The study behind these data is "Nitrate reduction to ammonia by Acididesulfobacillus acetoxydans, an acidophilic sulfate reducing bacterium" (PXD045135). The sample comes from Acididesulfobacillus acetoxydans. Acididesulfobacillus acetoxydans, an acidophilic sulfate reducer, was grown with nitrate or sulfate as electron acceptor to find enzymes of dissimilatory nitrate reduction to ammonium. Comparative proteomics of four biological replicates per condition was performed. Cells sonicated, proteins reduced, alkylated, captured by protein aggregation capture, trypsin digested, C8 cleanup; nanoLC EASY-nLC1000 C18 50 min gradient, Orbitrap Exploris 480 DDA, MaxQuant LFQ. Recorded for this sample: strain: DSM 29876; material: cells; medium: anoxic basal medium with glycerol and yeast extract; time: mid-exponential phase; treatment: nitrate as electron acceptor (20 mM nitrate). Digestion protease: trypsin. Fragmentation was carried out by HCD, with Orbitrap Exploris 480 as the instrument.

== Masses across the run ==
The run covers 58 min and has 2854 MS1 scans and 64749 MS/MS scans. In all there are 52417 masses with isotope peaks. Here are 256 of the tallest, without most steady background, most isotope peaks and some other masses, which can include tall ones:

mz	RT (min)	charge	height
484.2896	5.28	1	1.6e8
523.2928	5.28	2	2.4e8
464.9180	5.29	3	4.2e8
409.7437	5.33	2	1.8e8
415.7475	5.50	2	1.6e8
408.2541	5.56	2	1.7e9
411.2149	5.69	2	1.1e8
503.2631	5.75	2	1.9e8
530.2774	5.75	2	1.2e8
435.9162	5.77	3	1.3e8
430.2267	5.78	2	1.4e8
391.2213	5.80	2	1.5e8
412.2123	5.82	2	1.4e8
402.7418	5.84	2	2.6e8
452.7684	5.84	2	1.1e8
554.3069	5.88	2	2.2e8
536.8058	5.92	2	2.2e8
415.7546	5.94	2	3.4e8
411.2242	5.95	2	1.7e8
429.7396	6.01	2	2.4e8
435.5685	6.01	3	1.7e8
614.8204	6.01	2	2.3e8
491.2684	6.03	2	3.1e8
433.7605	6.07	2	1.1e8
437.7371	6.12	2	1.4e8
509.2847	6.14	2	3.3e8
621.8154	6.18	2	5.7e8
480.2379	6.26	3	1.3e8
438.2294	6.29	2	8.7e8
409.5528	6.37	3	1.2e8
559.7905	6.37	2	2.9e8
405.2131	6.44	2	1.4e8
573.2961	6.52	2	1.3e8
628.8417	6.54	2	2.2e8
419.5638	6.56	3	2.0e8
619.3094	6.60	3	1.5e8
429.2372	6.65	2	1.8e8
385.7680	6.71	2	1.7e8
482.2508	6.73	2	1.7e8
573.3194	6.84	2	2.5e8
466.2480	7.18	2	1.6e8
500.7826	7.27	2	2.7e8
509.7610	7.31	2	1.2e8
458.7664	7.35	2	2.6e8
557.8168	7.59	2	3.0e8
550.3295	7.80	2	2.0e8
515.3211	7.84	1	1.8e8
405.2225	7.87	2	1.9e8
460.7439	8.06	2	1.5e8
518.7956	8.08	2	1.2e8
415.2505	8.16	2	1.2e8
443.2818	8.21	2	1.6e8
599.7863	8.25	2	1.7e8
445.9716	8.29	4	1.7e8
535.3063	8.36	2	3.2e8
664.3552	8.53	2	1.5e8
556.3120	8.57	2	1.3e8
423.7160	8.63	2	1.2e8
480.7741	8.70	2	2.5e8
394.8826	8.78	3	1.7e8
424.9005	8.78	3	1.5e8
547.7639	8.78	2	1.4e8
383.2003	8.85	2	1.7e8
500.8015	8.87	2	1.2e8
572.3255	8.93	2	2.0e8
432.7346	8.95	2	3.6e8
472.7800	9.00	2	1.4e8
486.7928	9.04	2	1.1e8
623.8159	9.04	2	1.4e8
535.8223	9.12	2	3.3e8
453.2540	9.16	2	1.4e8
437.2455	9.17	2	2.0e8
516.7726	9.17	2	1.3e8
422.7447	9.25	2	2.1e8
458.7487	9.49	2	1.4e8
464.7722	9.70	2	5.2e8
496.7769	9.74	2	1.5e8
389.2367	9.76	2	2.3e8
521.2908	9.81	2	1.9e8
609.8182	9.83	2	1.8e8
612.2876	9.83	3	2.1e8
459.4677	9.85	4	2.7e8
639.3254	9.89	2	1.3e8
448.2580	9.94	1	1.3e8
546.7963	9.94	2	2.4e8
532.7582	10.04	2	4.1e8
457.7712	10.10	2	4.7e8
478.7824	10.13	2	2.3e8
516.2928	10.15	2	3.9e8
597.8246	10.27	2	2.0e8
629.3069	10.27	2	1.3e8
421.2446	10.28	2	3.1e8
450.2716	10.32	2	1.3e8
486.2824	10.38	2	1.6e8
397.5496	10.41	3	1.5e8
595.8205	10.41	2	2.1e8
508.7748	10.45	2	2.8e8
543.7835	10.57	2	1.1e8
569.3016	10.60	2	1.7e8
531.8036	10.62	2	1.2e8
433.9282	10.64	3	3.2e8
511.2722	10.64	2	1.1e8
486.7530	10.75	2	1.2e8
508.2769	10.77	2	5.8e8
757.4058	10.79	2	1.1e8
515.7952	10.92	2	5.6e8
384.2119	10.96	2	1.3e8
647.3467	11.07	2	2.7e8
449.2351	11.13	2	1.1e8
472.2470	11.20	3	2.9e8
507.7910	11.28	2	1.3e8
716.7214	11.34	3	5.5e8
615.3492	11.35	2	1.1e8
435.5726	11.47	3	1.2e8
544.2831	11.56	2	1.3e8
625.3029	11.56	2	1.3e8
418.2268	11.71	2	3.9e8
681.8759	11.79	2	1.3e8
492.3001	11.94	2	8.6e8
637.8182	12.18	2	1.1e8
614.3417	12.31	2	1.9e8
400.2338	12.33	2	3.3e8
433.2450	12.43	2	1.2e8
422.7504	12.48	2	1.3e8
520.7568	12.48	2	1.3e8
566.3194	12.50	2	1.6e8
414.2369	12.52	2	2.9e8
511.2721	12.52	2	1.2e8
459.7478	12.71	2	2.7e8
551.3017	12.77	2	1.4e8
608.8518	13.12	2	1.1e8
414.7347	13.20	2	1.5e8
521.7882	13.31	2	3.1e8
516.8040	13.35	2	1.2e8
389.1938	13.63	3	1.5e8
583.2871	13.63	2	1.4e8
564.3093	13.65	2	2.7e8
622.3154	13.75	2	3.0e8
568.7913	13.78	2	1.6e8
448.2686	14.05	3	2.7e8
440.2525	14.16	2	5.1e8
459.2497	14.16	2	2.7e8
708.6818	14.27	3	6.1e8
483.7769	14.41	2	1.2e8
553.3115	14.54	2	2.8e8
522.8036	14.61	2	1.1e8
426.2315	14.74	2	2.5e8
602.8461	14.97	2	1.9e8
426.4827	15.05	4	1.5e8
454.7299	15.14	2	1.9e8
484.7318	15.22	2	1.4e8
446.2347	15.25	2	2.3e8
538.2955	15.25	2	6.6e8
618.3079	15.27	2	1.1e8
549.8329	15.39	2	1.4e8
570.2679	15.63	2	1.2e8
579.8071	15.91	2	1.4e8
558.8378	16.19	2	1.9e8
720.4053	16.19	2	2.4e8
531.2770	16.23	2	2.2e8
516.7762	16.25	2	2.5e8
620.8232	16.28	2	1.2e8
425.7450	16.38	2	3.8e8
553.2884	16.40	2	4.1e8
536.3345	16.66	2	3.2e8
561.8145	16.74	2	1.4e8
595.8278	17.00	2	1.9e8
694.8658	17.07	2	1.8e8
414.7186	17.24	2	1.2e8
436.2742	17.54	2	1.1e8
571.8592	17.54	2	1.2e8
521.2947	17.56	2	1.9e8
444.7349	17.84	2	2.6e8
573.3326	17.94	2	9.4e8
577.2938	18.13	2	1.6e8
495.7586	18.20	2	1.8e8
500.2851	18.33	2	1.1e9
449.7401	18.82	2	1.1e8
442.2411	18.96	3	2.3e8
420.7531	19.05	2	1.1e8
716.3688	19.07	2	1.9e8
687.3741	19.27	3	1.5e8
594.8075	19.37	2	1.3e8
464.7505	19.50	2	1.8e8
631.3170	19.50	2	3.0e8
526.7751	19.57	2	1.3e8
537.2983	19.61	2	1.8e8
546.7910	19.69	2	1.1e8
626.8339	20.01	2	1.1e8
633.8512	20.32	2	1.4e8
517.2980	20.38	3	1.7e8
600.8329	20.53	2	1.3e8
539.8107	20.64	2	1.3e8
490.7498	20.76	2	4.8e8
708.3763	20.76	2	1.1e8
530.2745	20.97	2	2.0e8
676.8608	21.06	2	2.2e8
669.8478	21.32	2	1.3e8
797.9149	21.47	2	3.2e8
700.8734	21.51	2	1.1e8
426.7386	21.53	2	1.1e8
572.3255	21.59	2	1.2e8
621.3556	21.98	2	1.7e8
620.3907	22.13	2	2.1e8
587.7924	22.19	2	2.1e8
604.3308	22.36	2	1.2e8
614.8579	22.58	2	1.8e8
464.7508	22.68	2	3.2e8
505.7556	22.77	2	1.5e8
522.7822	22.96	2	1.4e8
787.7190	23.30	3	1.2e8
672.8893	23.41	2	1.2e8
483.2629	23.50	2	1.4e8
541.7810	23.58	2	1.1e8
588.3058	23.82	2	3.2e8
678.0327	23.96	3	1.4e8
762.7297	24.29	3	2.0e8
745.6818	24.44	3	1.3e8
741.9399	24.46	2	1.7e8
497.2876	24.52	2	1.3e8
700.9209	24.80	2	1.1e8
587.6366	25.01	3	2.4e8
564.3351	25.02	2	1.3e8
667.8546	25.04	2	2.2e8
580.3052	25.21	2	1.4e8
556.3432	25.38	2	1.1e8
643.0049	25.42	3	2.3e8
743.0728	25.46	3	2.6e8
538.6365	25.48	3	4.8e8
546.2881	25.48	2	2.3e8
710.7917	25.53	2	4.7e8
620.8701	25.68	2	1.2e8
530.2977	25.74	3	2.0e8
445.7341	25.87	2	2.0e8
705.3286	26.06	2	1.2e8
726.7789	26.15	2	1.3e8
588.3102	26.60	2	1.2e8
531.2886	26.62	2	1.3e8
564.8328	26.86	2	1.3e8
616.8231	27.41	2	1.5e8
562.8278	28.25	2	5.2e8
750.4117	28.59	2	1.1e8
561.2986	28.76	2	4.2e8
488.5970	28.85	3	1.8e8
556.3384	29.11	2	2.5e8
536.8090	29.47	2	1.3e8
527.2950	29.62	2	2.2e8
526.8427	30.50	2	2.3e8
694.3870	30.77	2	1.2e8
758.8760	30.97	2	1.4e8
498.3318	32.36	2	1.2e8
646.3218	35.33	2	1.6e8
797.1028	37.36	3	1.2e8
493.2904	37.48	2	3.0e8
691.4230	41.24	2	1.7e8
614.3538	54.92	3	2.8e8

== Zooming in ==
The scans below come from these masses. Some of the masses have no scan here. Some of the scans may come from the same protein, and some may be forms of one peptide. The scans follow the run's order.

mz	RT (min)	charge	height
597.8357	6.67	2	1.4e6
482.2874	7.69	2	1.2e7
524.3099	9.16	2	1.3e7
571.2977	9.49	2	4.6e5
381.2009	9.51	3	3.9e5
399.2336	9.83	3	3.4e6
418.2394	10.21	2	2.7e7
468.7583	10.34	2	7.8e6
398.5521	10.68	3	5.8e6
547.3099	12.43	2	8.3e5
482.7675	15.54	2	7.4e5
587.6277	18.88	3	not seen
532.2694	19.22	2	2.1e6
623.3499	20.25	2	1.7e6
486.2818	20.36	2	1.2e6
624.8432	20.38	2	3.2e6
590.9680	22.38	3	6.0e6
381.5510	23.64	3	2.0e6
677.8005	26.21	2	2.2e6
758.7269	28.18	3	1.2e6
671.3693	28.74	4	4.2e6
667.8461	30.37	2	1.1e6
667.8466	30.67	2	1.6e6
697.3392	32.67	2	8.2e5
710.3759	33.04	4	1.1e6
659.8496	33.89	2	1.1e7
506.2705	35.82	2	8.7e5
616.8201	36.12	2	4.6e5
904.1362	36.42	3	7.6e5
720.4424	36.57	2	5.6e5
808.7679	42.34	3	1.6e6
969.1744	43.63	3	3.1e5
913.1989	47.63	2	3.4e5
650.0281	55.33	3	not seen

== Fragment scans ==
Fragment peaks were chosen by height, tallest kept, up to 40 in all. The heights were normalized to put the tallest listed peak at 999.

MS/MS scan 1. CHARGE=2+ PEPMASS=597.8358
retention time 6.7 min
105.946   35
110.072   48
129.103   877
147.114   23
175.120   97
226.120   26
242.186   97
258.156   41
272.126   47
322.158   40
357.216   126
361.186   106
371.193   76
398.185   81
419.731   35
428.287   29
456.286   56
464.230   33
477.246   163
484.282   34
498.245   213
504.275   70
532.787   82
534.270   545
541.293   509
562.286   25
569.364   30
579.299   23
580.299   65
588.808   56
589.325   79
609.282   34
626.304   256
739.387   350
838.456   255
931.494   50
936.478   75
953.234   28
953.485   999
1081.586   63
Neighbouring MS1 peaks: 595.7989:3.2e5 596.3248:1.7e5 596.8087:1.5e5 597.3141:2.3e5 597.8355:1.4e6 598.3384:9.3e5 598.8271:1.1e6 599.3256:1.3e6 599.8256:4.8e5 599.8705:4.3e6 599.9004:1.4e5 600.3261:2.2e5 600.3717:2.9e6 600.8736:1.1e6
Interpretation: IKDVLQHGER
Estimated probability: 99%
Protein: DNA helicase-like protein (DEACI_0032, A0A8S0WR66)
Matched peaks:
  110.07 immonium H
  175.12 y(1)
  242.19 b(2)
  357.22 b(3)
  361.19 y(3)
  419.73 y(7)(2+)
  428.29 a(4)
  456.29 b(4)
  477.25 y(8)(2+)
  498.25 y(4)
  541.29 y(9)(2+)
  569.36 b(5)
  589.33 precursor-NH3(2+)
  609.28 y(5)-NH3
  626.30 y(5)
  739.39 y(6)
  838.46 y(7)
  953.49 y(8)
  1081.59 y(9)

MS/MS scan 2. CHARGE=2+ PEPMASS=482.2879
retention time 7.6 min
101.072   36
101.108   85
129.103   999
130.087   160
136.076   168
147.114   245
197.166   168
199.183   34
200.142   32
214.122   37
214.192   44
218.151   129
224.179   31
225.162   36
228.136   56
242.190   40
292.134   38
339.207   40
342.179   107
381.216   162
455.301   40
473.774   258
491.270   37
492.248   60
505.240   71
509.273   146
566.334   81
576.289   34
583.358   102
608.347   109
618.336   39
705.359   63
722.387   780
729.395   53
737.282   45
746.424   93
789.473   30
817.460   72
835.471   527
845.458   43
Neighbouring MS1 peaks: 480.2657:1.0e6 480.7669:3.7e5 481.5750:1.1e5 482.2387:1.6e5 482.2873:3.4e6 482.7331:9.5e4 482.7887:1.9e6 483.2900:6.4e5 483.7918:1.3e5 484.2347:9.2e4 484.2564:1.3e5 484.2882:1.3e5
Interpretation: KINVQYAK
Estimated probability: 99%
Protein: Protein translocase subunit SecY (secY, A0A8S0WWB5)
Matched peaks:
  101.07 immonium Q
  101.11 a(1)
  129.10 y(1)-H2O
  130.09 y(1)-NH3
  136.08 immonium Y
  147.11 y(1)
  200.14 y(2)-H2O
  214.12 NV internal
  214.19 a(2)
  218.15 y(2)
  224.18 b(2)-H2O
  225.16 b(2)-NH3
  228.14 IN internal
  242.19 b(2)
  339.21 b(3)-NH3
  342.18 NVQ internal
  381.22 y(3)
  455.30 b(4)
  473.77 precursor-NH3(2+)
  492.25 y(4)-NH3
  505.24 NVQY internal
  509.27 y(4)
  566.33 b(5)-NH3
  583.36 b(5)
  608.35 y(5)
  705.36 y(6)-NH3
  722.39 y(6)
  729.40 b(6)-NH3
  746.42 b(6)
  817.46 b(7)
  835.47 y(7)

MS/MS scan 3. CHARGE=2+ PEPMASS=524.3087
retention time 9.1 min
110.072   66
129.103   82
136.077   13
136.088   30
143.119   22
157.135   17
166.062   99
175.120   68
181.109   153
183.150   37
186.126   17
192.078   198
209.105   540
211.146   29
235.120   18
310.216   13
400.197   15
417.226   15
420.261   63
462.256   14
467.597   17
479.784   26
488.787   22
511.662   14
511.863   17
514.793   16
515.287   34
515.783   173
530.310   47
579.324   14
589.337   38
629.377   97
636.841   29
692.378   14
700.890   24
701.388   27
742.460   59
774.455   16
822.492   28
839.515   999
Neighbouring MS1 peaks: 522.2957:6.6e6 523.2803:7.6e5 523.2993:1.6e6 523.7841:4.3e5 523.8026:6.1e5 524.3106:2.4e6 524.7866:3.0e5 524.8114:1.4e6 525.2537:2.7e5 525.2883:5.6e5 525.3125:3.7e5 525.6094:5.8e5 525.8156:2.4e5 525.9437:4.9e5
Interpretation: AHPLVLNQR
Estimated probability: 99%
Protein: Arginine biosynthesis bifunctional protein ArgJ (argJ, A0A8S0XAR5)
Matched peaks:
  110.07 immonium H
  175.12 y(1)
  181.11 a(2)
  183.15 PL-CO internal
  209.11 b(2)
  211.15 PL internal
  235.12 HP internal
  310.22 PLV internal
  400.20 y(3)-NH3
  417.23 y(3)
  420.26 y(7)(2+)
  488.79 y(8)(2+)
  530.31 y(4)
  629.38 y(5)
  742.46 y(6)
  822.49 y(7)-NH3
  839.52 y(7)

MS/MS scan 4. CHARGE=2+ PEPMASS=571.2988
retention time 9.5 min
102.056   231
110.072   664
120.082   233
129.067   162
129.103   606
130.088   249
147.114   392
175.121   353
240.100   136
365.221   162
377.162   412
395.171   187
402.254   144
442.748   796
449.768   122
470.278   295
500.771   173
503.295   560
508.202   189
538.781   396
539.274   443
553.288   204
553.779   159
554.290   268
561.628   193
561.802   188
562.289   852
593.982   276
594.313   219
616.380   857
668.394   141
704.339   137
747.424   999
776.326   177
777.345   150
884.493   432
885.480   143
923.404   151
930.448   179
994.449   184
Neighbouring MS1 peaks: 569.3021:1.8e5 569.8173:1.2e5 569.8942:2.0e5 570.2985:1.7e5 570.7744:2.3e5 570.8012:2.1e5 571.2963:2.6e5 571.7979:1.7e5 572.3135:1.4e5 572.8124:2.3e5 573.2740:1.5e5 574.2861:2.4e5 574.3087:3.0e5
Interpretation: EQHMLTVQR
Estimated probability: 99%
Protein: Glycerol-3-phosphate responsive antiterminator (DEACI_1300, A0A8S0XVW6)
Matched peaks:
  102.06 a(1)
  110.07 immonium H
  175.12 y(1)
  240.10 b(2)-H2O
  377.16 b(3)-H2O
  395.17 b(3)
  402.25 y(3)
  442.75 y(7)(2+)
  503.30 y(4)
  508.20 b(4)-H2O
  562.29 precursor-H2O(2+)
  616.38 y(5)
  747.42 y(6)
  884.49 y(7)

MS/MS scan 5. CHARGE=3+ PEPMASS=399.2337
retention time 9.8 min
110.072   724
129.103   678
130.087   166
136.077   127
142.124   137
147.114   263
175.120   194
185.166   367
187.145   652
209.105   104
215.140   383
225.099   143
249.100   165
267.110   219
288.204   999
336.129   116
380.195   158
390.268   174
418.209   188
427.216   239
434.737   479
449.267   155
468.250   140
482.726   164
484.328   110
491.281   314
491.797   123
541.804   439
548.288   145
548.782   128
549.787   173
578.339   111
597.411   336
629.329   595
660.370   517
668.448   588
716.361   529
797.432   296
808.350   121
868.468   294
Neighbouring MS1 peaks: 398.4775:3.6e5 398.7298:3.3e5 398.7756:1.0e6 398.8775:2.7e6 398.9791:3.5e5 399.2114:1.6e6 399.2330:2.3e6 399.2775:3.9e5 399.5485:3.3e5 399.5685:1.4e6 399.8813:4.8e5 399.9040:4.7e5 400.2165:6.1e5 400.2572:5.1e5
Interpretation: LTLAHSQQGLK
Estimated probability: 99%
Protein: serine-type D-Ala-D-Ala carboxypeptidase (DEACI_2598, A0A8S0XXT2)
Matched peaks:
  110.07 immonium H
  129.10 y(1)-H2O
  130.09 y(1)-NH3
  147.11 y(1)
  187.15 a(2)
  215.14 b(2)
  434.74 y(8)(2+)
  491.28 y(9)(2+)
  541.80 y(10)(2+)
  660.37 y(6)
  797.43 y(7)
  868.47 y(8)

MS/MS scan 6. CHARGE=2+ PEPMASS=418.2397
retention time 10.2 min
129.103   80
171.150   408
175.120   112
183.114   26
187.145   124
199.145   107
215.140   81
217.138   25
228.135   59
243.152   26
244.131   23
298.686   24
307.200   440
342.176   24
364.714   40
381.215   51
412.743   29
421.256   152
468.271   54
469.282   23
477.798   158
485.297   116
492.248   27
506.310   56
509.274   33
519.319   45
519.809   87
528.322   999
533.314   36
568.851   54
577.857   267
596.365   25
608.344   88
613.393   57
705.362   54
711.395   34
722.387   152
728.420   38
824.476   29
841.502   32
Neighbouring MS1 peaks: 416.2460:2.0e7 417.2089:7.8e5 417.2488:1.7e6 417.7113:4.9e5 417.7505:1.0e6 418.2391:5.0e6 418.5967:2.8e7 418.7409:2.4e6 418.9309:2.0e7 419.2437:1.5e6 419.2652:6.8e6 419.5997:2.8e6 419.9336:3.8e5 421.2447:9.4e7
Compared with scan 2, the neutral mass is about 128.10 Da lighter. The peaks in common include scan 2's y(3), y(4), y(5) and y(6).
Interpretation: INVQYAK
Estimated probability: 90%
Protein: Protein translocase subunit SecY (secY, A0A8S0WWB5)
Matched peaks:
  129.10 y(1)-H2O
  228.14 b(2)
  381.22 y(3)
  492.25 y(4)-NH3
  509.27 y(4)
  608.34 y(5)
  705.36 y(6)-NH3
  722.39 y(6)
Probable second peptide in the scan: VVTLLDKPGRR/3 at m/z 418.60, with y(1) 175.12, b(2) 199.15, y(4) 485.30, y(5) 613.39, y(6) 728.42, y(7) 841.50

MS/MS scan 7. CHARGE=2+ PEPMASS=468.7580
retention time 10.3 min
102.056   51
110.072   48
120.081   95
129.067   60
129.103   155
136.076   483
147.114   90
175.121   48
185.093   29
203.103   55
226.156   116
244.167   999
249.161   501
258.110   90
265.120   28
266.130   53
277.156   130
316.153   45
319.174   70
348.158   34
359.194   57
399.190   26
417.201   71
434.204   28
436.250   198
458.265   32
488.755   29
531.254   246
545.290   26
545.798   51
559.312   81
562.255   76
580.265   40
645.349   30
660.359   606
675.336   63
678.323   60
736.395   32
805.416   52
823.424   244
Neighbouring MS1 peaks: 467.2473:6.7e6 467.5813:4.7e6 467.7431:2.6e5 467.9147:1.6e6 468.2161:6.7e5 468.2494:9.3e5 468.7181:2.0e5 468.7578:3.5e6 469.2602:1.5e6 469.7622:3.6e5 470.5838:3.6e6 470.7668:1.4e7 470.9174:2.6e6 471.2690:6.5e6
Interpretation: IYTTVDPK
Estimated probability: 99%
Protein: Penicillin-binding protein 1A (DEACI_2858, A0A8S0Y3L3)
Matched peaks:
  129.10 y(1)-H2O
  136.08 immonium Y
  147.11 y(1)
  185.09 TT-H2O internal
  203.10 TT internal
  226.16 y(2)-H2O
  244.17 y(2)
  249.16 a(2)
  265.12 YT internal
  277.16 b(2)
  316.15 TVD internal
  359.19 y(3)
  417.20 TTVD internal
  458.27 y(4)
  559.31 y(5)
  660.36 y(6)
  675.34 b(6)-H2O
  805.42 y(7)-H2O
  823.42 y(7)
Probable second peptide in the scan: AGEFPDGSR/2 at m/z 468.22, with b(2) 129.07, y(1) 175.12, b(3) 258.11, y(3) 319.17, y(4) 434.20, y(5) 531.25, y(6) 678.32

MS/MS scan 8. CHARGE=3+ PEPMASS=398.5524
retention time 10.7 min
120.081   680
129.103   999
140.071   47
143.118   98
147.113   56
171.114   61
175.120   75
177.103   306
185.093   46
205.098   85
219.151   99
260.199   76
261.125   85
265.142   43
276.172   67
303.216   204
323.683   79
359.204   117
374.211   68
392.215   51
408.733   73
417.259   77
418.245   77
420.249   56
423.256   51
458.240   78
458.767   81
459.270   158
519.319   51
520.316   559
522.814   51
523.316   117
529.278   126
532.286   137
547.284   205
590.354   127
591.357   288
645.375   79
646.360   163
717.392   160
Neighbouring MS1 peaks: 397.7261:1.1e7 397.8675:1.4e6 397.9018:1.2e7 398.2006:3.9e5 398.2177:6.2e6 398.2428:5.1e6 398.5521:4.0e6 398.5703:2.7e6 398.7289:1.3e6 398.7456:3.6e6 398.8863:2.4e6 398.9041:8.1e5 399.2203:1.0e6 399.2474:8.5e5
Interpretation: QTFVAVEDKR isolated at M+1
Estimated probability: 99%
Protein: Penicillin-binding protein 1A (DEACI_2858, A0A8S0Y3L3)
Matched peaks:
  120.08 immonium F
  175.12 y(1)
  265.14 y(4)-H2O(2+)
  303.22 y(2)
  323.68 y(5)(2+)
  359.20 y(6)(2+)
  392.22 precursor-H2O(3+)
  408.73 y(7)(2+)
  418.25 y(3)
  458.24 b(4)-H2O
  529.28 b(5)-H2O
  547.28 b(5)
  646.36 b(6)
  717.39 y(6)

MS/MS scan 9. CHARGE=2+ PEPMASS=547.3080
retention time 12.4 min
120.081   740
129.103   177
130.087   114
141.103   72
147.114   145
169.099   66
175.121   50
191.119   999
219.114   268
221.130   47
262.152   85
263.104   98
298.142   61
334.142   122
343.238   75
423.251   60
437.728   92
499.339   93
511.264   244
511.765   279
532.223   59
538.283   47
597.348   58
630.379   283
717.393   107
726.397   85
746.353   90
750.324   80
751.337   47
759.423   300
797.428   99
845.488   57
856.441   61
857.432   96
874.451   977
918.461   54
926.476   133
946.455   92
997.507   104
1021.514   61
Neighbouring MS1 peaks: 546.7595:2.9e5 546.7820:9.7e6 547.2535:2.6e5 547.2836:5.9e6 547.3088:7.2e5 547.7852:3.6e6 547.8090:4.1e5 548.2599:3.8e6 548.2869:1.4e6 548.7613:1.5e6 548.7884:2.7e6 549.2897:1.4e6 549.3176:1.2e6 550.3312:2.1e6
Interpretation: TFKGVLADSR
Estimated probability: 90%
Protein: Glycerol-3-phosphate responsive antiterminator (DEACI_1300, A0A8S0XVW6)
Matched peaks:
  120.08 immonium F
  175.12 y(1)
  221.13 a(2)
  262.15 y(2)
  423.25 y(8)(2+)
  717.39 y(7)
  845.49 y(8)
Probable second peptide in the scan: AFDEMRPVK/2 at m/z 546.78, with y(1) 147.11, b(2) 219.11, b(3) 334.14, y(3) 343.24, y(4) 499.34, y(5) 630.38, b(6) 750.32, y(6) 759.42, y(7) 874.45, b(8) 946.46, y(8) 1021.51

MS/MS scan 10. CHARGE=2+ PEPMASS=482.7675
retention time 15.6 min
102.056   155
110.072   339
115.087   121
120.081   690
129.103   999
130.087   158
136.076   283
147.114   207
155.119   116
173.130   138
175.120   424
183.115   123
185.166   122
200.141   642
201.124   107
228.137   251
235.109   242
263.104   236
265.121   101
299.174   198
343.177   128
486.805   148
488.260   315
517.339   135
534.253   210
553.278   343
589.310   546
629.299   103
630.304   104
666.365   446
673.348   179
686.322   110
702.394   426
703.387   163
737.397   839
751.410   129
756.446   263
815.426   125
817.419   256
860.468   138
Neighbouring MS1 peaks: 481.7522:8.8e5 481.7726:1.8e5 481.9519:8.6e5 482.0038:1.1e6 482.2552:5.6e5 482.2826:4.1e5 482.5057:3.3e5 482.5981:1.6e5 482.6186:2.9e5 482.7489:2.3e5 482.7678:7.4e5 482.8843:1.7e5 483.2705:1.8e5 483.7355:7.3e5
Interpretation: NLAIYTNR
Estimated probability: 95%
Protein: DNA helicase-like protein (DEACI_0032, A0A8S0WR66)
Matched peaks:
  136.08 immonium Y
  175.12 y(1)
  200.14 a(2)
  228.14 b(2)
  299.17 b(3)
  553.28 y(4)
  666.37 y(5)
  737.40 y(6)

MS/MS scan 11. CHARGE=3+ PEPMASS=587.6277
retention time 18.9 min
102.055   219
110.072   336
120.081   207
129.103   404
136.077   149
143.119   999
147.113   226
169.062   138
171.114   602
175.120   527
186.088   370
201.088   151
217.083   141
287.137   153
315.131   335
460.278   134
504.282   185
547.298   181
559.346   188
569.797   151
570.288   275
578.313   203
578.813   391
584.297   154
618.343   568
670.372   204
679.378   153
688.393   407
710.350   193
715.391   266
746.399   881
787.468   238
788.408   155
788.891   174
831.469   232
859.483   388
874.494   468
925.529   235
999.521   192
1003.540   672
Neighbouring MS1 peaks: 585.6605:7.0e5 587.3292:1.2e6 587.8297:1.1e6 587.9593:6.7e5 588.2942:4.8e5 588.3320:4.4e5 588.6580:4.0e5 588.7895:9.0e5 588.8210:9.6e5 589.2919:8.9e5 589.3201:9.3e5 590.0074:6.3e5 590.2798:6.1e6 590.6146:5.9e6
Interpretation: GQGVSFMKDQVGWHGK
Estimated probability: 90%
Protein: 1-deoxy-D-xylulose-5-phosphate synthase (DEACI_0479, A0A8S0WIC9)
Matched peaks:
  110.07 immonium H
  120.08 immonium F
  129.10 y(1)-H2O
  147.11 y(1)
  169.06 b(2)-NH3
  186.09 b(2)
  584.30 y(5)
  710.35 y(12)(2+)
Probable second peptide in the scan: GGAEIQAQMLR/2 at m/z 587.31, with y(1) 175.12, b(4) 315.13, y(4) 547.30, y(5) 618.34, y(6) 746.40, y(7) 859.48

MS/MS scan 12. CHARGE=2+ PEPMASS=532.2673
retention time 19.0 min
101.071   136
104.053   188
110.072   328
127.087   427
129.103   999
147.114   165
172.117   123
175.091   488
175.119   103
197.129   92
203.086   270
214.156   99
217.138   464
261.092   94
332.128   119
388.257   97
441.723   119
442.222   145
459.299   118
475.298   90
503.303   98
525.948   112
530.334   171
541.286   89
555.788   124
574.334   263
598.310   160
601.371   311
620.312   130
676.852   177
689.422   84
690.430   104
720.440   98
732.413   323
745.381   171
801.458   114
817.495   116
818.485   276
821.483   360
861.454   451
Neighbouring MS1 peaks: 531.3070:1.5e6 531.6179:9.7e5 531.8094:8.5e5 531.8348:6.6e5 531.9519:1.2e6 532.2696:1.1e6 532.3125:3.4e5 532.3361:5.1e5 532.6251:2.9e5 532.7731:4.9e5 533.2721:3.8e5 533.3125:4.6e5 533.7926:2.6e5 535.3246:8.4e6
Interpretation: AMEMAAAAGLK
Estimated probability: 90%
Protein: L-serine deaminase (DEACI_0847, A0A8S0WQN3)
Matched peaks:
  104.05 immonium M
  129.10 y(1)-H2O
  147.11 y(1)
  175.09 a(2)
  203.09 b(2)
  332.13 b(3)
  388.26 y(4)
  459.30 y(5)
  530.33 y(6)
  601.37 y(7)
  732.41 y(8)
  861.45 y(9)

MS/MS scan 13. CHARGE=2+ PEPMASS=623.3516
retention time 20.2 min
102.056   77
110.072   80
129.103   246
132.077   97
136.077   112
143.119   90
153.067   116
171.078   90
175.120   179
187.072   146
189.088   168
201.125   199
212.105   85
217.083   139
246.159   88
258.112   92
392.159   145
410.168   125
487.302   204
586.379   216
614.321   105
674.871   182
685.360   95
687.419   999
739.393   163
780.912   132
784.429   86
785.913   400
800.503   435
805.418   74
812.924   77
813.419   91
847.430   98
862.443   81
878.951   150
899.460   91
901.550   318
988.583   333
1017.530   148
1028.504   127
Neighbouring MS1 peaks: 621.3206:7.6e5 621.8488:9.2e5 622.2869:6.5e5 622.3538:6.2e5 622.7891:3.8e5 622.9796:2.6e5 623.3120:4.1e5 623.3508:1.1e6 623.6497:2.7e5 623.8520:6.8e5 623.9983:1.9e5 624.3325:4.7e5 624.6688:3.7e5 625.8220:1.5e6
Interpretation: EGASTITVQLAR
Estimated probability: 90%
Protein: Penicillin-binding protein 1A (DEACI_2858, A0A8S0Y3L3)
Matched peaks:
  102.06 a(1)
  171.08 ST-H2O internal
  175.12 y(1)
  187.07 b(2)
  189.09 ST internal
  201.13 TV internal
  246.16 y(2)
  258.11 b(3)
  487.30 y(4)
  687.42 y(6)
  800.50 y(7)
  901.55 y(8)
  988.58 y(9)

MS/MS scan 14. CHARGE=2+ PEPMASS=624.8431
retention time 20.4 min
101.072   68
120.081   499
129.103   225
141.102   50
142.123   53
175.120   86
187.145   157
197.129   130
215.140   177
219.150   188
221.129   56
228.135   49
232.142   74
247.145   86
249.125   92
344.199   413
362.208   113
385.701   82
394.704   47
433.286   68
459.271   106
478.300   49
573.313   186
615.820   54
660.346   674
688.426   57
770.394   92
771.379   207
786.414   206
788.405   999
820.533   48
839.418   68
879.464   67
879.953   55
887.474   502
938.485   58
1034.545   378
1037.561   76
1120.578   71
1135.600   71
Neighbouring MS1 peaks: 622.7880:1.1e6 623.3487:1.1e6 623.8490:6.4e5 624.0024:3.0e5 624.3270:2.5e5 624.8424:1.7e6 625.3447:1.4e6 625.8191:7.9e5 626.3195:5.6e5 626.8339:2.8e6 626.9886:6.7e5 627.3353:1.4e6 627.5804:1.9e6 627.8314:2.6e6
Interpretation: LTFVQSNGGIGR
Estimated probability: 99%
Protein: Deoxyribonucleoside regulator (DEACI_1495, A0A8S0WFA6)
Matched peaks:
  101.07 immonium Q
  120.08 immonium F
  175.12 y(1)
  187.15 a(2)
  197.13 b(2)-H2O
  215.14 b(2)
  219.15 FV-CO internal
  221.13 TF-CO internal
  228.14 VQ internal
  232.14 y(2)
  247.15 FV internal
  249.13 TF internal
  344.20 b(3)-H2O
  362.21 b(3)
  385.70 y(8)-H2O(2+)
  394.70 y(8)(2+)
  459.27 y(5)
  573.31 y(6)
  660.35 y(7)
  770.39 y(8)-H2O
  771.38 y(8)-NH3
  788.41 y(8)
  887.47 y(9)
  1034.55 y(10)
  1135.60 y(11)

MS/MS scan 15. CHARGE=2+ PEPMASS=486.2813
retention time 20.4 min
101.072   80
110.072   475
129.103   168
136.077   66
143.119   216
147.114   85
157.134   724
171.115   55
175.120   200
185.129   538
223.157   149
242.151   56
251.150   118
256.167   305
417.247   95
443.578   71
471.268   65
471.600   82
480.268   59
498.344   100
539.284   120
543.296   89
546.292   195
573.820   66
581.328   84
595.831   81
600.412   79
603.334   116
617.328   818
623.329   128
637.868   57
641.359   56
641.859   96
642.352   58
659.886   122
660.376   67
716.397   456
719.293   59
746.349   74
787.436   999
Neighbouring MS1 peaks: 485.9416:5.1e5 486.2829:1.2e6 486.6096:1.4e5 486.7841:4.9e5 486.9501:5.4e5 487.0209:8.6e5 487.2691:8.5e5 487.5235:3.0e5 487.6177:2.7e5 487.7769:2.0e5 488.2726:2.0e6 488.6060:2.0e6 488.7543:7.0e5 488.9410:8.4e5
Interpretation: ALAVAELER
Estimated probability: 99%
Protein: DNA helicase-like protein (DEACI_0032, A0A8S0WR66)
Matched peaks:
  143.12 AV-CO internal
  157.13 a(2)
  171.12 AV internal
  175.12 y(1)
  185.13 b(2)
  242.15 AVA internal
  256.17 b(3)
  417.25 y(3)
  546.29 y(4)
  617.33 y(5)
  716.40 y(6)
  787.44 y(7)

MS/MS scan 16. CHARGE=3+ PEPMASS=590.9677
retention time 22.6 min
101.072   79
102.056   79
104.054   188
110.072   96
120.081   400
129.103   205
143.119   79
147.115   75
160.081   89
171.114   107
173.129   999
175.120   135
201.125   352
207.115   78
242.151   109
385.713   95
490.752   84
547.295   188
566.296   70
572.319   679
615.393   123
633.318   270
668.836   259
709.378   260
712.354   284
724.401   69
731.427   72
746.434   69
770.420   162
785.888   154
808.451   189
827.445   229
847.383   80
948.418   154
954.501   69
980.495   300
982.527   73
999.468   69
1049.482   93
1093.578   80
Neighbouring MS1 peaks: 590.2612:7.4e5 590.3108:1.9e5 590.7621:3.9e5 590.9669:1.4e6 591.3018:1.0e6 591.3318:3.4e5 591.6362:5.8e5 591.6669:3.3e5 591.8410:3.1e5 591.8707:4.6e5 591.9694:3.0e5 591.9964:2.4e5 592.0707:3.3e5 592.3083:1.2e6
Interpretation: TVFSAGDLGDVHPNSVR
Estimated probability: 99%
Protein: L-serine deaminase (DEACI_0847, A0A8S0WQN3)
Matched peaks:
  110.07 immonium H
  120.08 immonium F
  143.12 LG-CO internal
  171.11 LG internal
  173.13 a(2)
  175.12 y(1)
  201.13 b(2)
  490.75 y(9)(2+)
  547.30 y(10)(2+)
  572.32 y(5)
  633.32 y(12)(2+)
  668.84 y(13)(2+)
  709.38 y(6)
  712.35 y(14)(2+)
  785.89 y(15)(2+)
  808.45 y(7)
  980.50 y(9)
  1093.58 y(10)

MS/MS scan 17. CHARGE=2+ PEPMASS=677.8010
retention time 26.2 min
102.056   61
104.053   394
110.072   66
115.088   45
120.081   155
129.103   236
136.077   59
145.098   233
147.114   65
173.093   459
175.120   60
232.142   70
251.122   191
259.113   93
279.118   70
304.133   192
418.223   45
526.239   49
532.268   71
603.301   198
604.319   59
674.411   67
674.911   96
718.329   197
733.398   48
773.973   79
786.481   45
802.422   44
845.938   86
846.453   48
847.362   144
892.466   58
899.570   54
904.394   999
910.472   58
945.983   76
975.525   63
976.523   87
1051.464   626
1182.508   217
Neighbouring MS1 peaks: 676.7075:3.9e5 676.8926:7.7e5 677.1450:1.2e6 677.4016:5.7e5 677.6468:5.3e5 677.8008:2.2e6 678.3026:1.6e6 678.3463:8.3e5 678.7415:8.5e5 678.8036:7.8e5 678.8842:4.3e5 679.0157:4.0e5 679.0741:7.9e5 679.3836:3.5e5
Interpretation: TAMFGEDANWGR
Estimated probability: 99%
Protein: Arginine biosynthesis bifunctional protein ArgJ (argJ, A0A8S0XAR5)
Matched peaks:
  102.06 immonium E
  104.05 immonium M
  120.08 immonium F
  145.10 a(2)
  173.09 b(2)
  175.12 y(1)
  232.14 y(2)
  251.12 MF-CO internal
  279.12 MF internal
  304.13 b(3)
  418.22 y(3)
  526.24 y(9)(2+)
  532.27 y(4)
  603.30 y(5)
  718.33 y(6)
  847.36 y(7)
  904.39 y(8)
  1051.46 y(9)
  1182.51 y(10)

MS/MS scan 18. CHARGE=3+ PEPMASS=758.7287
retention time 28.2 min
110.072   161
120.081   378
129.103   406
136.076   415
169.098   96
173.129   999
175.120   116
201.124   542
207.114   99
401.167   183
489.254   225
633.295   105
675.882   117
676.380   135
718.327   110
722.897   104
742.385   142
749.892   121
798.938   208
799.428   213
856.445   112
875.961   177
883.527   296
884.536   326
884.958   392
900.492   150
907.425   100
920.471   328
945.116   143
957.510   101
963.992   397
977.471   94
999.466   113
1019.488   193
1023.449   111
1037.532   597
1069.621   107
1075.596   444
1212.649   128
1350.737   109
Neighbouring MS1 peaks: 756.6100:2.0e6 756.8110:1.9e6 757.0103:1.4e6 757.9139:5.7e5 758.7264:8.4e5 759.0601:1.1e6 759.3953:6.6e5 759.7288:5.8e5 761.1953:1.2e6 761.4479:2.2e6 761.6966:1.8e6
Against scan 16, this peptide measures about 503.28 Da heavier. Recurring here: that scan's b(2). Shifted by that mass, divided by the ion's charge: scan 16's y(5) to 1075.60 (y(9) here), y(6) to 1212.65 (y(10) here), y(9)(2+) to 742.39 (y(13)(2+) here), y(10)(2+) to 798.94 (y(14)(2+) here), y(12)(2+) to 884.96 (y(16)(2+) here).
Interpretation: TVFSAGDLGDVHPNSVRFDLK
Estimated probability: 90%
Protein: L-serine deaminase (DEACI_0847, A0A8S0WQN3)
Matched peaks:
  110.07 immonium H
  120.08 immonium F
  129.10 y(1)-H2O
  173.13 a(2)
  201.12 b(2)
  401.17 DLGD internal
  742.39 y(13)(2+)
  798.94 y(14)(2+)
  856.45 y(15)(2+)
  875.96 y(16)-H2O(2+)
  884.96 y(16)(2+)
  920.47 y(17)(2+)
  963.99 y(18)(2+)
  999.47 b(19)-NH3(2+)
  1037.53 y(19)(2+)
  1075.60 y(9)
  1212.65 y(10)

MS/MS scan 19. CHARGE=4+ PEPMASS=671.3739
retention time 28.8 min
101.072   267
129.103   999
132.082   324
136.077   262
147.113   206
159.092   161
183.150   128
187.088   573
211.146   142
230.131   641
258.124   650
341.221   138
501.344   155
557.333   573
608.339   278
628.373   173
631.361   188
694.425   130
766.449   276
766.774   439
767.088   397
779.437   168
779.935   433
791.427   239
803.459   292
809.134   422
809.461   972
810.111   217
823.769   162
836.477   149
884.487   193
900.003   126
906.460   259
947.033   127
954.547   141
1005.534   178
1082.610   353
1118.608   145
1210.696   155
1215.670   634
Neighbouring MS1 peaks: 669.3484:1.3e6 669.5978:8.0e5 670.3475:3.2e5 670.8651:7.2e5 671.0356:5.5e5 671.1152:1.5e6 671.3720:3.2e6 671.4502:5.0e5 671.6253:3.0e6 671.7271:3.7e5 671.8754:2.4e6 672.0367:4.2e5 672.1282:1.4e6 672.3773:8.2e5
Interpretation: AWQTLRQPGSTIKPLVDYAPALEK
Estimated probability: 90%
Protein: Penicillin-binding protein 1A (DEACI_2858, A0A8S0Y3L3)
Matched peaks:
  101.07 immonium Q
  129.10 y(1)-H2O
  136.08 immonium Y
  147.11 y(1)
  159.09 immonium W
  183.15 PL-CO internal
  211.15 PL internal
  230.13 a(2)
  258.12 b(2)
  557.33 y(5)
  608.34 y(11)(2+)
  628.37 y(6)
  631.36 b(17)(3+)
  766.45 y(21)(3+)
  779.44 y(14)(2+)
  791.43 y(7)
  809.13 y(22)(3+)
  884.49 b(7)
  900.00 y(17)(2+)
  906.46 y(8)
  1005.53 y(9)
  1118.61 y(10)
  1215.67 y(11)

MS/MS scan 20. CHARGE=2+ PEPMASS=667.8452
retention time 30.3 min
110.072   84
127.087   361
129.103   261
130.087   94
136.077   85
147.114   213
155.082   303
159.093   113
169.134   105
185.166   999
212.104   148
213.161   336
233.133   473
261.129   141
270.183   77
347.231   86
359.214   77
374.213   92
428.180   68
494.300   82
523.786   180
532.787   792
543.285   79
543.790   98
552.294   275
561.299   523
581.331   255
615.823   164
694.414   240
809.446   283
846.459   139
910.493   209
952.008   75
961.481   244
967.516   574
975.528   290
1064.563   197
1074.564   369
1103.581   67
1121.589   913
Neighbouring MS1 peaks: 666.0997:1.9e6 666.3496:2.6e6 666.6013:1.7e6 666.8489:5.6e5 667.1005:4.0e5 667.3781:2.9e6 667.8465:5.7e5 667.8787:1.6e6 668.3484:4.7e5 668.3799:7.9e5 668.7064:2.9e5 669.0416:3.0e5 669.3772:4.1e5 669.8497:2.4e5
Interpretation: M(ox)ILDSLQNAWK
Estimated probability: 90%
Protein: Protein translocase subunit SecY (secY, A0A8S0WWB5)
Matched peaks:
  129.10 y(1)-H2O
  130.09 y(1)-NH3
  147.11 y(1)
  159.09 immonium W
  233.13 a(2)
  261.13 b(2)
  374.21 b(3)
  846.46 y(7)
  961.48 y(8)
  1074.56 y(9)
Probable second peptide in the scan: LVGPGTDLSFSIK/2 at m/z 667.38, with b(2) 213.16, b(3) 270.18, y(3) 347.23, y(4) 494.30, y(5) 581.33, y(6) 694.41, y(7) 809.45, y(8) 910.49, y(9) 967.52, y(10) 1064.56, y(11) 1121.59

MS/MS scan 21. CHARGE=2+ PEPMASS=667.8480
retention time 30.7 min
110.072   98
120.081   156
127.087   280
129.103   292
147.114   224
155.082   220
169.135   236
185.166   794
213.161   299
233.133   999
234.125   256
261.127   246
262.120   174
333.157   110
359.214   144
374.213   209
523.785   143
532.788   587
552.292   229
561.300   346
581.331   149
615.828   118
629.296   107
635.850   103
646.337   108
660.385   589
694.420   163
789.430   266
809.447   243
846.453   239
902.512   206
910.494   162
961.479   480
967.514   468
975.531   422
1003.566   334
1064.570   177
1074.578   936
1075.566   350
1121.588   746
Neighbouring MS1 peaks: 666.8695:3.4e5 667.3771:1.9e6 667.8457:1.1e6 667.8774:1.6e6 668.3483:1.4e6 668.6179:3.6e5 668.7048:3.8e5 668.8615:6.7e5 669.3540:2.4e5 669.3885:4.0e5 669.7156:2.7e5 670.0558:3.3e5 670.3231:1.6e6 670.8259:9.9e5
The same precursor as scan 20 and at about the same time. Recurring here: that scan's b(2), b(3), y(1), y(7) and y(8).
Interpretation: M(ox)ILDSLQNAWK
Estimated probability: 99%
Protein: Protein translocase subunit SecY (secY, A0A8S0WWB5)
Matched peaks:
  129.10 y(1)-H2O
  147.11 y(1)
  233.13 a(2)
  261.13 b(2)
  374.21 b(3)
  635.85 precursor-CH4SO(2+)
  646.34 y(5)
  846.45 y(7)
  961.48 y(8)
Probable second peptide in the scan: LVGPGTDLSFSIK/2 at m/z 667.38, with b(2) 213.16, y(5) 581.33, y(6) 694.42, y(7) 809.45, y(8) 910.49, y(9) 967.51, y(10) 1064.57, y(11) 1121.59

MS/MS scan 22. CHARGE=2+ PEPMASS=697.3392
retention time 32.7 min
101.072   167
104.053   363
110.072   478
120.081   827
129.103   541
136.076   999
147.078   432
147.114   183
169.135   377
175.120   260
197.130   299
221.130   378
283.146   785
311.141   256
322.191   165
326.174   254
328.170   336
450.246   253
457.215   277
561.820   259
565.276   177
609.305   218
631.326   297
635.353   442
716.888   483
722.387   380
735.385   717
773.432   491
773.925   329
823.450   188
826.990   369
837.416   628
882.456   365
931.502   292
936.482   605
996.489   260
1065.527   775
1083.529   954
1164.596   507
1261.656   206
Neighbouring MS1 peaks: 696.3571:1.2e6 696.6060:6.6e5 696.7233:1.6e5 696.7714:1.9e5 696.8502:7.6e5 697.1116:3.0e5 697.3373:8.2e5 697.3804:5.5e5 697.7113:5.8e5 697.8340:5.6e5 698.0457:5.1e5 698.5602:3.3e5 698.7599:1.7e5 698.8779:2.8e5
Interpretation: FYSNFGLDFQR
Estimated probability: 99%
Protein: Penicillin-binding protein 1A (DEACI_2858, A0A8S0Y3L3)
Matched peaks:
  101.07 immonium Q
  120.08 immonium F
  136.08 immonium Y
  175.12 y(1)
  283.15 a(2)
  311.14 b(2)
  450.25 y(3)
  565.28 y(4)
  735.39 y(6)
  882.46 y(7)
  996.49 y(8)
  1065.53 y(9)-H2O
  1083.53 y(9)
Probable second peptide in the scan: MPVEVDIASEFR/2 at m/z 696.85, with y(2) 322.19, b(3) 328.17, b(4) 457.22, y(5) 609.31, y(6) 722.39, y(7) 837.42, y(8) 936.48, y(10) 1164.60, y(11) 1261.66

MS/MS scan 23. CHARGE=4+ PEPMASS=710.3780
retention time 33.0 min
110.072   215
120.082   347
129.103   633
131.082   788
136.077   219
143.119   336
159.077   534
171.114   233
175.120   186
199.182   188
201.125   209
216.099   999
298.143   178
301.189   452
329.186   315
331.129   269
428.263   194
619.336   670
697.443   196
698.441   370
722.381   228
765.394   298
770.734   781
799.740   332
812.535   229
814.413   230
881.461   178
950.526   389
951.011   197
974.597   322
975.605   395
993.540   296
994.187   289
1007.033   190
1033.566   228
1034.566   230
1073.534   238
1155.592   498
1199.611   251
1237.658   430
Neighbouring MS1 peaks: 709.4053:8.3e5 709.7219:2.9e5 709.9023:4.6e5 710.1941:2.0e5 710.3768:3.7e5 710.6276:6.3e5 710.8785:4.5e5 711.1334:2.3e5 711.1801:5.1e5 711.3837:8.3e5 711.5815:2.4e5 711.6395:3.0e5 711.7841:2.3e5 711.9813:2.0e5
Interpretation: SAGLISPAEYAKDLNAPFNYVDQVKK
Estimated probability: 90%
Protein: Penicillin-binding protein 1A (DEACI_2858, A0A8S0Y3L3)
Matched peaks:
  120.08 immonium F
  129.10 y(1)-H2O
  131.08 a(2)
  136.08 immonium Y
  143.12 GL-CO internal
  159.08 b(2)
  171.11 GL internal
  201.13 IS internal
  216.10 b(3)
  298.14 PAE internal
  301.19 a(4)
  329.19 b(4)
  619.34 y(10)(2+)
  770.73 y(20)(3+)
  799.74 y(21)(3+)
  881.46 y(15)-NH3(2+)
  993.54 y(8)
  1007.03 y(17)(2+)
  1155.59 y(20)(2+)
  1237.66 y(10)

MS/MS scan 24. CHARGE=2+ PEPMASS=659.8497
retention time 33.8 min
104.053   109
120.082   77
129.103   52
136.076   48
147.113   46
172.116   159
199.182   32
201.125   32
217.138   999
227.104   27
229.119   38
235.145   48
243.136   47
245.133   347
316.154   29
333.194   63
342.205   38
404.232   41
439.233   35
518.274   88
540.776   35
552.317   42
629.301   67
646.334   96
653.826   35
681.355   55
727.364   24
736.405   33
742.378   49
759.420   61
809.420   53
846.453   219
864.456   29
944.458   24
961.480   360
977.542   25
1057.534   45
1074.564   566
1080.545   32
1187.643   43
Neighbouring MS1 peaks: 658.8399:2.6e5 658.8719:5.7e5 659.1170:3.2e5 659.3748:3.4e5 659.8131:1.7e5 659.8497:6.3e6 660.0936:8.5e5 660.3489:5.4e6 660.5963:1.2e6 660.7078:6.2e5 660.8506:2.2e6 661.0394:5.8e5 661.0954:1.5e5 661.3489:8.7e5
Relative to scan 20, this peptide measures about 15.99 Da lighter. Recurring here: that scan's y(1), y(7), y(8) and y(9). Shifted by that mass: scan 20's b(2) to 245.13.
Interpretation: MILDSLQNAWK
Estimated probability: 99%
Protein: Protein translocase subunit SecY (secY, A0A8S0WWB5)
Matched peaks:
  104.05 immonium M
  129.10 y(1)-H2O
  147.11 y(1)
  201.13 SL internal
  217.14 a(2)
  229.12 LD internal
  245.13 b(2)
  316.15 LDS internal
  333.19 y(2)
  342.21 ILD internal
  404.23 y(3)
  518.27 y(4)
  646.33 y(5)
  759.42 y(6)
  846.45 y(7)
  944.46 y(8)-NH3
  961.48 y(8)
  1057.53 y(9)-NH3
  1074.56 y(9)
  1187.64 y(10)

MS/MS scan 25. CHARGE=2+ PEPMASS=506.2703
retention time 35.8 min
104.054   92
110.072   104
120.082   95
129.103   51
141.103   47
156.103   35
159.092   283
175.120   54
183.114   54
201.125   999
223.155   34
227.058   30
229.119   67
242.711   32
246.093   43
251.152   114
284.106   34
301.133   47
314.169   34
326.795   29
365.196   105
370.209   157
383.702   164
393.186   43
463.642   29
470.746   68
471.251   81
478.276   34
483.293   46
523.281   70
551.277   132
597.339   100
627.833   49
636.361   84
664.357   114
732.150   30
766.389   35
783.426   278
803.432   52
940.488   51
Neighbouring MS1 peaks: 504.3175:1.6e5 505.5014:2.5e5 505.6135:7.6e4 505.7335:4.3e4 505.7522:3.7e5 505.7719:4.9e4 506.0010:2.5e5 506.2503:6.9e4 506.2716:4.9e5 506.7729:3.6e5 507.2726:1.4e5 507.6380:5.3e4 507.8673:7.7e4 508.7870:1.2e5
Interpretation: DIWNLHLT
Estimated probability: 99%
Protein: Glycerol-3-phosphate responsive antiterminator (DEACI_1300, A0A8S0XVW6)
Matched peaks:
  110.07 immonium H
  159.09 immonium W
  201.13 a(2)
  223.16 LH-CO internal
  229.12 b(2)
  251.15 LH internal
  301.13 WN internal
  365.20 NLH internal
  370.21 y(3)
  383.70 y(6)-NH3(2+)
  478.28 NLHL internal
  483.29 y(4)
  551.28 WNLH internal
  597.34 y(5)
  766.39 y(6)-NH3
  783.43 y(6)

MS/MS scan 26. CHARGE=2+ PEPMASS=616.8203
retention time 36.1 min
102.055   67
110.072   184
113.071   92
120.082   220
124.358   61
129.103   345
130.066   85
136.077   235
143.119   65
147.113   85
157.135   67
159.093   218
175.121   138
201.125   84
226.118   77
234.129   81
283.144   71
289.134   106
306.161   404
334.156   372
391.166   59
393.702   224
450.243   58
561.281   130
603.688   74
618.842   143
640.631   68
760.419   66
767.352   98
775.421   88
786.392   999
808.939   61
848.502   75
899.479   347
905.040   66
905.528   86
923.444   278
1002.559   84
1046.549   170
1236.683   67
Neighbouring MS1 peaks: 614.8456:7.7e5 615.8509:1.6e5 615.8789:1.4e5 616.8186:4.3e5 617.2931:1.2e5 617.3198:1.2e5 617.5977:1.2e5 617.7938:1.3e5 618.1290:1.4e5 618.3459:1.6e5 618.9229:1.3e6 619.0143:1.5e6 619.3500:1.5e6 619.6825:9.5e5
Interpretation: WFLPQAWER
Estimated probability: 99%
Protein: DNA helicase-like protein (DEACI_0032, A0A8S0WR66)
Matched peaks:
  102.06 immonium E
  120.08 immonium F
  159.09 immonium W
  175.12 y(1)
  226.12 PQ internal
  306.16 a(2)
  334.16 b(2)
  393.70 y(6)(2+)
  450.24 y(7)(2+)
  561.28 y(4)
  786.39 y(6)
  899.48 y(7)
  1046.55 y(8)

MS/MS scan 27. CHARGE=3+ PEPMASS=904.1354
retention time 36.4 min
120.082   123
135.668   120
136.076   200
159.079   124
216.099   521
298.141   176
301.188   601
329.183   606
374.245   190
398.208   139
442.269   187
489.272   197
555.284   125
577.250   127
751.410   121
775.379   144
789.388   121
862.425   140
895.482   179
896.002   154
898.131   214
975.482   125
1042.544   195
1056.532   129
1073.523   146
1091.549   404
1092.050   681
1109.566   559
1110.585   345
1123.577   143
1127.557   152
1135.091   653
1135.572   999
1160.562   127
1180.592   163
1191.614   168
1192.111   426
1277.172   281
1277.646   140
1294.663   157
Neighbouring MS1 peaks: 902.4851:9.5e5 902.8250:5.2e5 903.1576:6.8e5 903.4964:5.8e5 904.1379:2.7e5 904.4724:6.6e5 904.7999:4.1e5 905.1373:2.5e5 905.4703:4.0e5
Compared with scan 23, this peptide measures about 128.10 Da lighter. Recurring here: that scan's b(2), b(3) and b(4). Shifted by that mass, divided by the ion's charge: scan 23's y(10) to 1109.57 (y(9) here), y(10)(2+) to 555.28 (y(9)(2+) here), y(20)(2+) to 1091.55 (y(19)(2+) here).
Interpretation: SAGLISPAEYAKDLNAPFNYVDQVK
Estimated probability: 90%
Protein: Penicillin-binding protein 1A (DEACI_2858, A0A8S0Y3L3)
Matched peaks:
  120.08 immonium F
  136.08 immonium Y
  159.08 b(2)
  216.10 b(3)
  298.14 PAE internal
  301.19 a(4)
  329.18 b(4)
  374.25 y(3)
  442.27 b(5)
  489.27 y(4)
  555.28 y(9)(2+)
  751.41 y(6)
  898.13 precursor-H2O(3+)
  1042.54 b(11)-H2O
  1091.55 y(19)(2+)
  1092.05 y(19)(2+) isotope
  1109.57 y(9)
  1135.09 y(20)(2+)
  1160.56 b(22)-NH3(2+)
  1180.59 y(10)
  1191.61 y(21)(2+)
  1192.11 y(21)(2+) isotope
  1277.65 y(11)-NH3
  1294.66 y(11)

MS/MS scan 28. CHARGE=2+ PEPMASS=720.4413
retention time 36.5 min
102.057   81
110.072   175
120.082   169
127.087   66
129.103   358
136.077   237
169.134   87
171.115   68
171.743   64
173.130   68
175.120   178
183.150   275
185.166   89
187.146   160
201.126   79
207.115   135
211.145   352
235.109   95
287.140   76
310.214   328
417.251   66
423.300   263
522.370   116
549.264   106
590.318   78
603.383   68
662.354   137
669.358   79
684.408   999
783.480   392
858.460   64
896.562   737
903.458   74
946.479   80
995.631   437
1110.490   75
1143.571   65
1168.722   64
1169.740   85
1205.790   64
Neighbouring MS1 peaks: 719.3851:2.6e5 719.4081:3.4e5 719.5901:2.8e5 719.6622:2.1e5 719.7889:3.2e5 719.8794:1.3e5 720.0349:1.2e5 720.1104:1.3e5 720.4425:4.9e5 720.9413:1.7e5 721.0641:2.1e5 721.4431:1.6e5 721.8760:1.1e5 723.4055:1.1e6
Interpretation: YAPLVLVPVEIAR
Estimated probability: 99%
Protein: DNA helicase-like protein (DEACI_0032, A0A8S0WR66)
Matched peaks:
  102.06 immonium E
  136.08 immonium Y
  175.12 y(1)
  183.15 PL-CO internal
  207.12 a(2)
  211.15 PL internal
  235.11 b(2)
  310.21 PLV internal
  423.30 PLVL internal
  522.37 PLVLV internal
  603.38 y(11)(2+)
  684.41 y(6)
  783.48 y(7)
  896.56 y(8)
  995.63 y(9)

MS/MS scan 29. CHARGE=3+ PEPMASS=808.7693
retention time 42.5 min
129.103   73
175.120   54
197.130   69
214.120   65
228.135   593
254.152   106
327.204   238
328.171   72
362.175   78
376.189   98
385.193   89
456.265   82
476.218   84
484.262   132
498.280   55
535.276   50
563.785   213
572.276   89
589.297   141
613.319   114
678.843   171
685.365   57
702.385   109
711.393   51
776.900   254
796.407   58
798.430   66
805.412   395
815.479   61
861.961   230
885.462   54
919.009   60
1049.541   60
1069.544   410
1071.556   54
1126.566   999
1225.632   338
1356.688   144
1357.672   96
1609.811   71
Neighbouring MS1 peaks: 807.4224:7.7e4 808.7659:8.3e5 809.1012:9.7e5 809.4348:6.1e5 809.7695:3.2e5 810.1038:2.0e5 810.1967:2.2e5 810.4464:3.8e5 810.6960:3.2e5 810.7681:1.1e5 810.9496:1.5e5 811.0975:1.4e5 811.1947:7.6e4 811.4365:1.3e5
Interpretation: INVFDILGPVMVGPSSSHTAGAVR
Estimated probability: 99%
Protein: L-serine deaminase (DEACI_0847, A0A8S0WQN3)
Matched peaks:
  175.12 y(1)
  197.13 PV internal
  214.12 NV internal
  228.14 b(2)
  254.15 GPV internal
  327.20 b(3)
  328.17 PVM internal
  362.18 VFD internal
  376.19 FDI internal
  385.19 GPVM internal
  456.27 b(4)-H2O
  476.22 NVFD internal
  484.26 PVMVG internal
  535.28 y(11)(2+)
  563.79 y(12)(2+)
  572.28 b(5)-NH3
  589.30 b(5)
  613.32 y(13)(2+)
  678.84 y(14)(2+)
  685.37 b(6)-NH3
  702.39 b(6)
  711.39 y(7)
  776.90 y(16)(2+)
  796.41 y(17)-H2O(2+)
  798.43 y(8)
  805.41 y(17)(2+)
  815.48 b(7)
  861.96 y(18)(2+)
  885.46 y(9)
  1049.54 y(21)(2+)
  1069.54 y(11)
  1126.57 y(12)
  1225.63 y(13)
  1356.69 y(14)
  1609.81 y(17)

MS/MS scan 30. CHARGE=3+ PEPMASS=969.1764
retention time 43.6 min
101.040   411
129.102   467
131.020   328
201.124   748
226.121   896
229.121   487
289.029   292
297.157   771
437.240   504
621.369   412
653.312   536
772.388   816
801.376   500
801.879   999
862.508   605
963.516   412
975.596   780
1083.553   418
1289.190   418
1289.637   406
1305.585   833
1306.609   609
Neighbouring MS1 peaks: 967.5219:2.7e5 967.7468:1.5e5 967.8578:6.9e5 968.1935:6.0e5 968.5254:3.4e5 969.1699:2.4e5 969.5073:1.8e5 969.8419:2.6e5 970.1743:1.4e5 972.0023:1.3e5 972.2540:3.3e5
Interpretation: DLTPPEIALLAGLPQAPSAYDPYMHPK
Estimated probability: 60%
Runners-up: anything else (prob. 40%)
Protein: Penicillin-binding protein 1A (DEACI_2858, A0A8S0Y3L3), if the peptide is right
Matched peaks:
  129.10 y(1)-H2O
  201.12 a(2)
  229.12 b(2)
  297.16 PQA internal
  437.24 PPEI internal
  653.31 b(6)
  772.39 y(6)
  801.38 y(14)(2+)
  1305.59 y(11)

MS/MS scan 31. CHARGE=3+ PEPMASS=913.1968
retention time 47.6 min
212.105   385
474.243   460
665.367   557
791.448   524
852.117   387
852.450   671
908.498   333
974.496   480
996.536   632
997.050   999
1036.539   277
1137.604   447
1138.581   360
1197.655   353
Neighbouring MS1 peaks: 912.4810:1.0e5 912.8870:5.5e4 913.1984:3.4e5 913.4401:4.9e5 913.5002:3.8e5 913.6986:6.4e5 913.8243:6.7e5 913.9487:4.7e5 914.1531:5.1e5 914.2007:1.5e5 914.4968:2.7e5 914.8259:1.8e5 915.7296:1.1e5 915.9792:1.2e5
Interpretation: no confident match

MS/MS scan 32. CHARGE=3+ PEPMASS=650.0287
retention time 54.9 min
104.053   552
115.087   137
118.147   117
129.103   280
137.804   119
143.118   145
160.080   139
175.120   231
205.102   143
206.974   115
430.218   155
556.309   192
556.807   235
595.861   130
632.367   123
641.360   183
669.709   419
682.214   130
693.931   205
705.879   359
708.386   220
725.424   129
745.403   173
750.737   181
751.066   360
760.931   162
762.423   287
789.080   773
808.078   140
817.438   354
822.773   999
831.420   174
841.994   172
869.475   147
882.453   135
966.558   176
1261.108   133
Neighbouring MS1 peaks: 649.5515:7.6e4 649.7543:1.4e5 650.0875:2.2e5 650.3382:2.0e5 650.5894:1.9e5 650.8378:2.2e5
Interpretation: none found

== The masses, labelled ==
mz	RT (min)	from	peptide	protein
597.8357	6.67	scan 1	IKDVLQHGER	DNA helicase-like protein (A0A8S0WR66)
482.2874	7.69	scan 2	KINVQYAK	secY
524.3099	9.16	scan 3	AHPLVLNQR	argJ
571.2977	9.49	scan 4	EQHMLTVQR	Glycerol-3-phosphate responsive antiterminator (A0A8S0XVW6)
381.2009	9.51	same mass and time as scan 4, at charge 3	EQHMLTVQR	Glycerol-3-phosphate responsive antiterminator (A0A8S0XVW6)
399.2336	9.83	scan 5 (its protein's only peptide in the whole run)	LTLAHSQQGLK	serine-type D-Ala-D-Ala carboxypeptidase (A0A8S0XXT2) (rests on one peptide)
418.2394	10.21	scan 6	INVQYAK	secY
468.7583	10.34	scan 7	IYTTVDPK	Penicillin-binding protein 1A (A0A8S0Y3L3)
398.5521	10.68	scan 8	QTFVAVEDKR isolated at M+1	Penicillin-binding protein 1A (A0A8S0Y3L3)
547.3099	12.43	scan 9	TFKGVLADSR	Glycerol-3-phosphate responsive antiterminator (A0A8S0XVW6)
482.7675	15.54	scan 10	NLAIYTNR	DNA helicase-like protein (A0A8S0WR66)
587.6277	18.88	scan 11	GQGVSFMKDQVGWHGK	1-deoxy-D-xylulose-5-phosphate synthase (A0A8S0WIC9)
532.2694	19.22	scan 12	AMEMAAAAGLK	L-serine deaminase (A0A8S0WQN3)
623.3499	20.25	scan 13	EGASTITVQLAR	Penicillin-binding protein 1A (A0A8S0Y3L3)
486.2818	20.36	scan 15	ALAVAELER	DNA helicase-like protein (A0A8S0WR66)
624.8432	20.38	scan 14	LTFVQSNGGIGR	Deoxyribonucleoside regulator (A0A8S0WFA6)
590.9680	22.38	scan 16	TVFSAGDLGDVHPNSVR	L-serine deaminase (A0A8S0WQN3)
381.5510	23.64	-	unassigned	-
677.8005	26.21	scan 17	TAMFGEDANWGR	argJ
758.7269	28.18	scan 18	TVFSAGDLGDVHPNSVRFDLK	L-serine deaminase (A0A8S0WQN3)
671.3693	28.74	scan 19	AWQTLRQPGSTIKPLVDYAPALEK	Penicillin-binding protein 1A (A0A8S0Y3L3)
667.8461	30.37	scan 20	M(ox)ILDSLQNAWK	secY
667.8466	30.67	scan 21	M(ox)ILDSLQNAWK	secY
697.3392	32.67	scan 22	FYSNFGLDFQR	Penicillin-binding protein 1A (A0A8S0Y3L3)
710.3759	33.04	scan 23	SAGLISPAEYAKDLNAPFNYVDQVKK	Penicillin-binding protein 1A (A0A8S0Y3L3)
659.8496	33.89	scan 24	MILDSLQNAWK	secY
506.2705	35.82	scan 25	DIWNLHLT	Glycerol-3-phosphate responsive antiterminator (A0A8S0XVW6)
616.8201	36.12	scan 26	WFLPQAWER	DNA helicase-like protein (A0A8S0WR66)
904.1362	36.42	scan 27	SAGLISPAEYAKDLNAPFNYVDQVK	Penicillin-binding protein 1A (A0A8S0Y3L3)
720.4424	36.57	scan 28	YAPLVLVPVEIAR	DNA helicase-like protein (A0A8S0WR66)
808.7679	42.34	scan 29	INVFDILGPVMVGPSSSHTAGAVR	L-serine deaminase (A0A8S0WQN3)
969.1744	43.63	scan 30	DLTPPEIALLAGLPQAPSAYDPYMHPK (uncertain)	Penicillin-binding protein 1A (A0A8S0Y3L3), if the peptide is right
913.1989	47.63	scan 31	unassigned	-
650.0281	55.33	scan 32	unassigned	-

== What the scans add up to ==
- Scans 1, 10, 15, 26 and 28: 5 peptides of DNA helicase-like protein (DEACI_0032, A0A8S0WR66). These scans cover residues 519-531, 946-955, 990-998 and 1066-1082 of its 1990 residues.
- Scans 2, 6, 20, 21 and 24: 3 peptides of Protein translocase subunit SecY (secY, A0A8S0WWB5). These scans cover residues 1-11 and 235-242 of its 428 residues.
- Scans 3 and 17: 2 peptides of Arginine biosynthesis bifunctional protein ArgJ (argJ, A0A8S0XAR5). These scans cover residues 82-90 and 377-388 of its 470 residues.
- Scans 4, 9 and 25: 3 peptides of Glycerol-3-phosphate responsive antiterminator (DEACI_1300, A0A8S0XVW6). These scans cover residues 4-13, 102-110 and 186-193 of its 193 residues.
- Scans 7, 8, 13, 19, 22, 23 and 27: 7 peptides of Penicillin-binding protein 1A (DEACI_2858, A0A8S0Y3L3). These scans cover residues 95-115, 131-142, 248-273, 319-326 and 381-404 of its 887 residues. Scan 30 may belong here too.
- Scans 12, 16, 18 and 29: 4 peptides of L-serine deaminase (DEACI_0847, A0A8S0WQN3). These scans cover residues 4-27 and 81-112 of its 223 residues.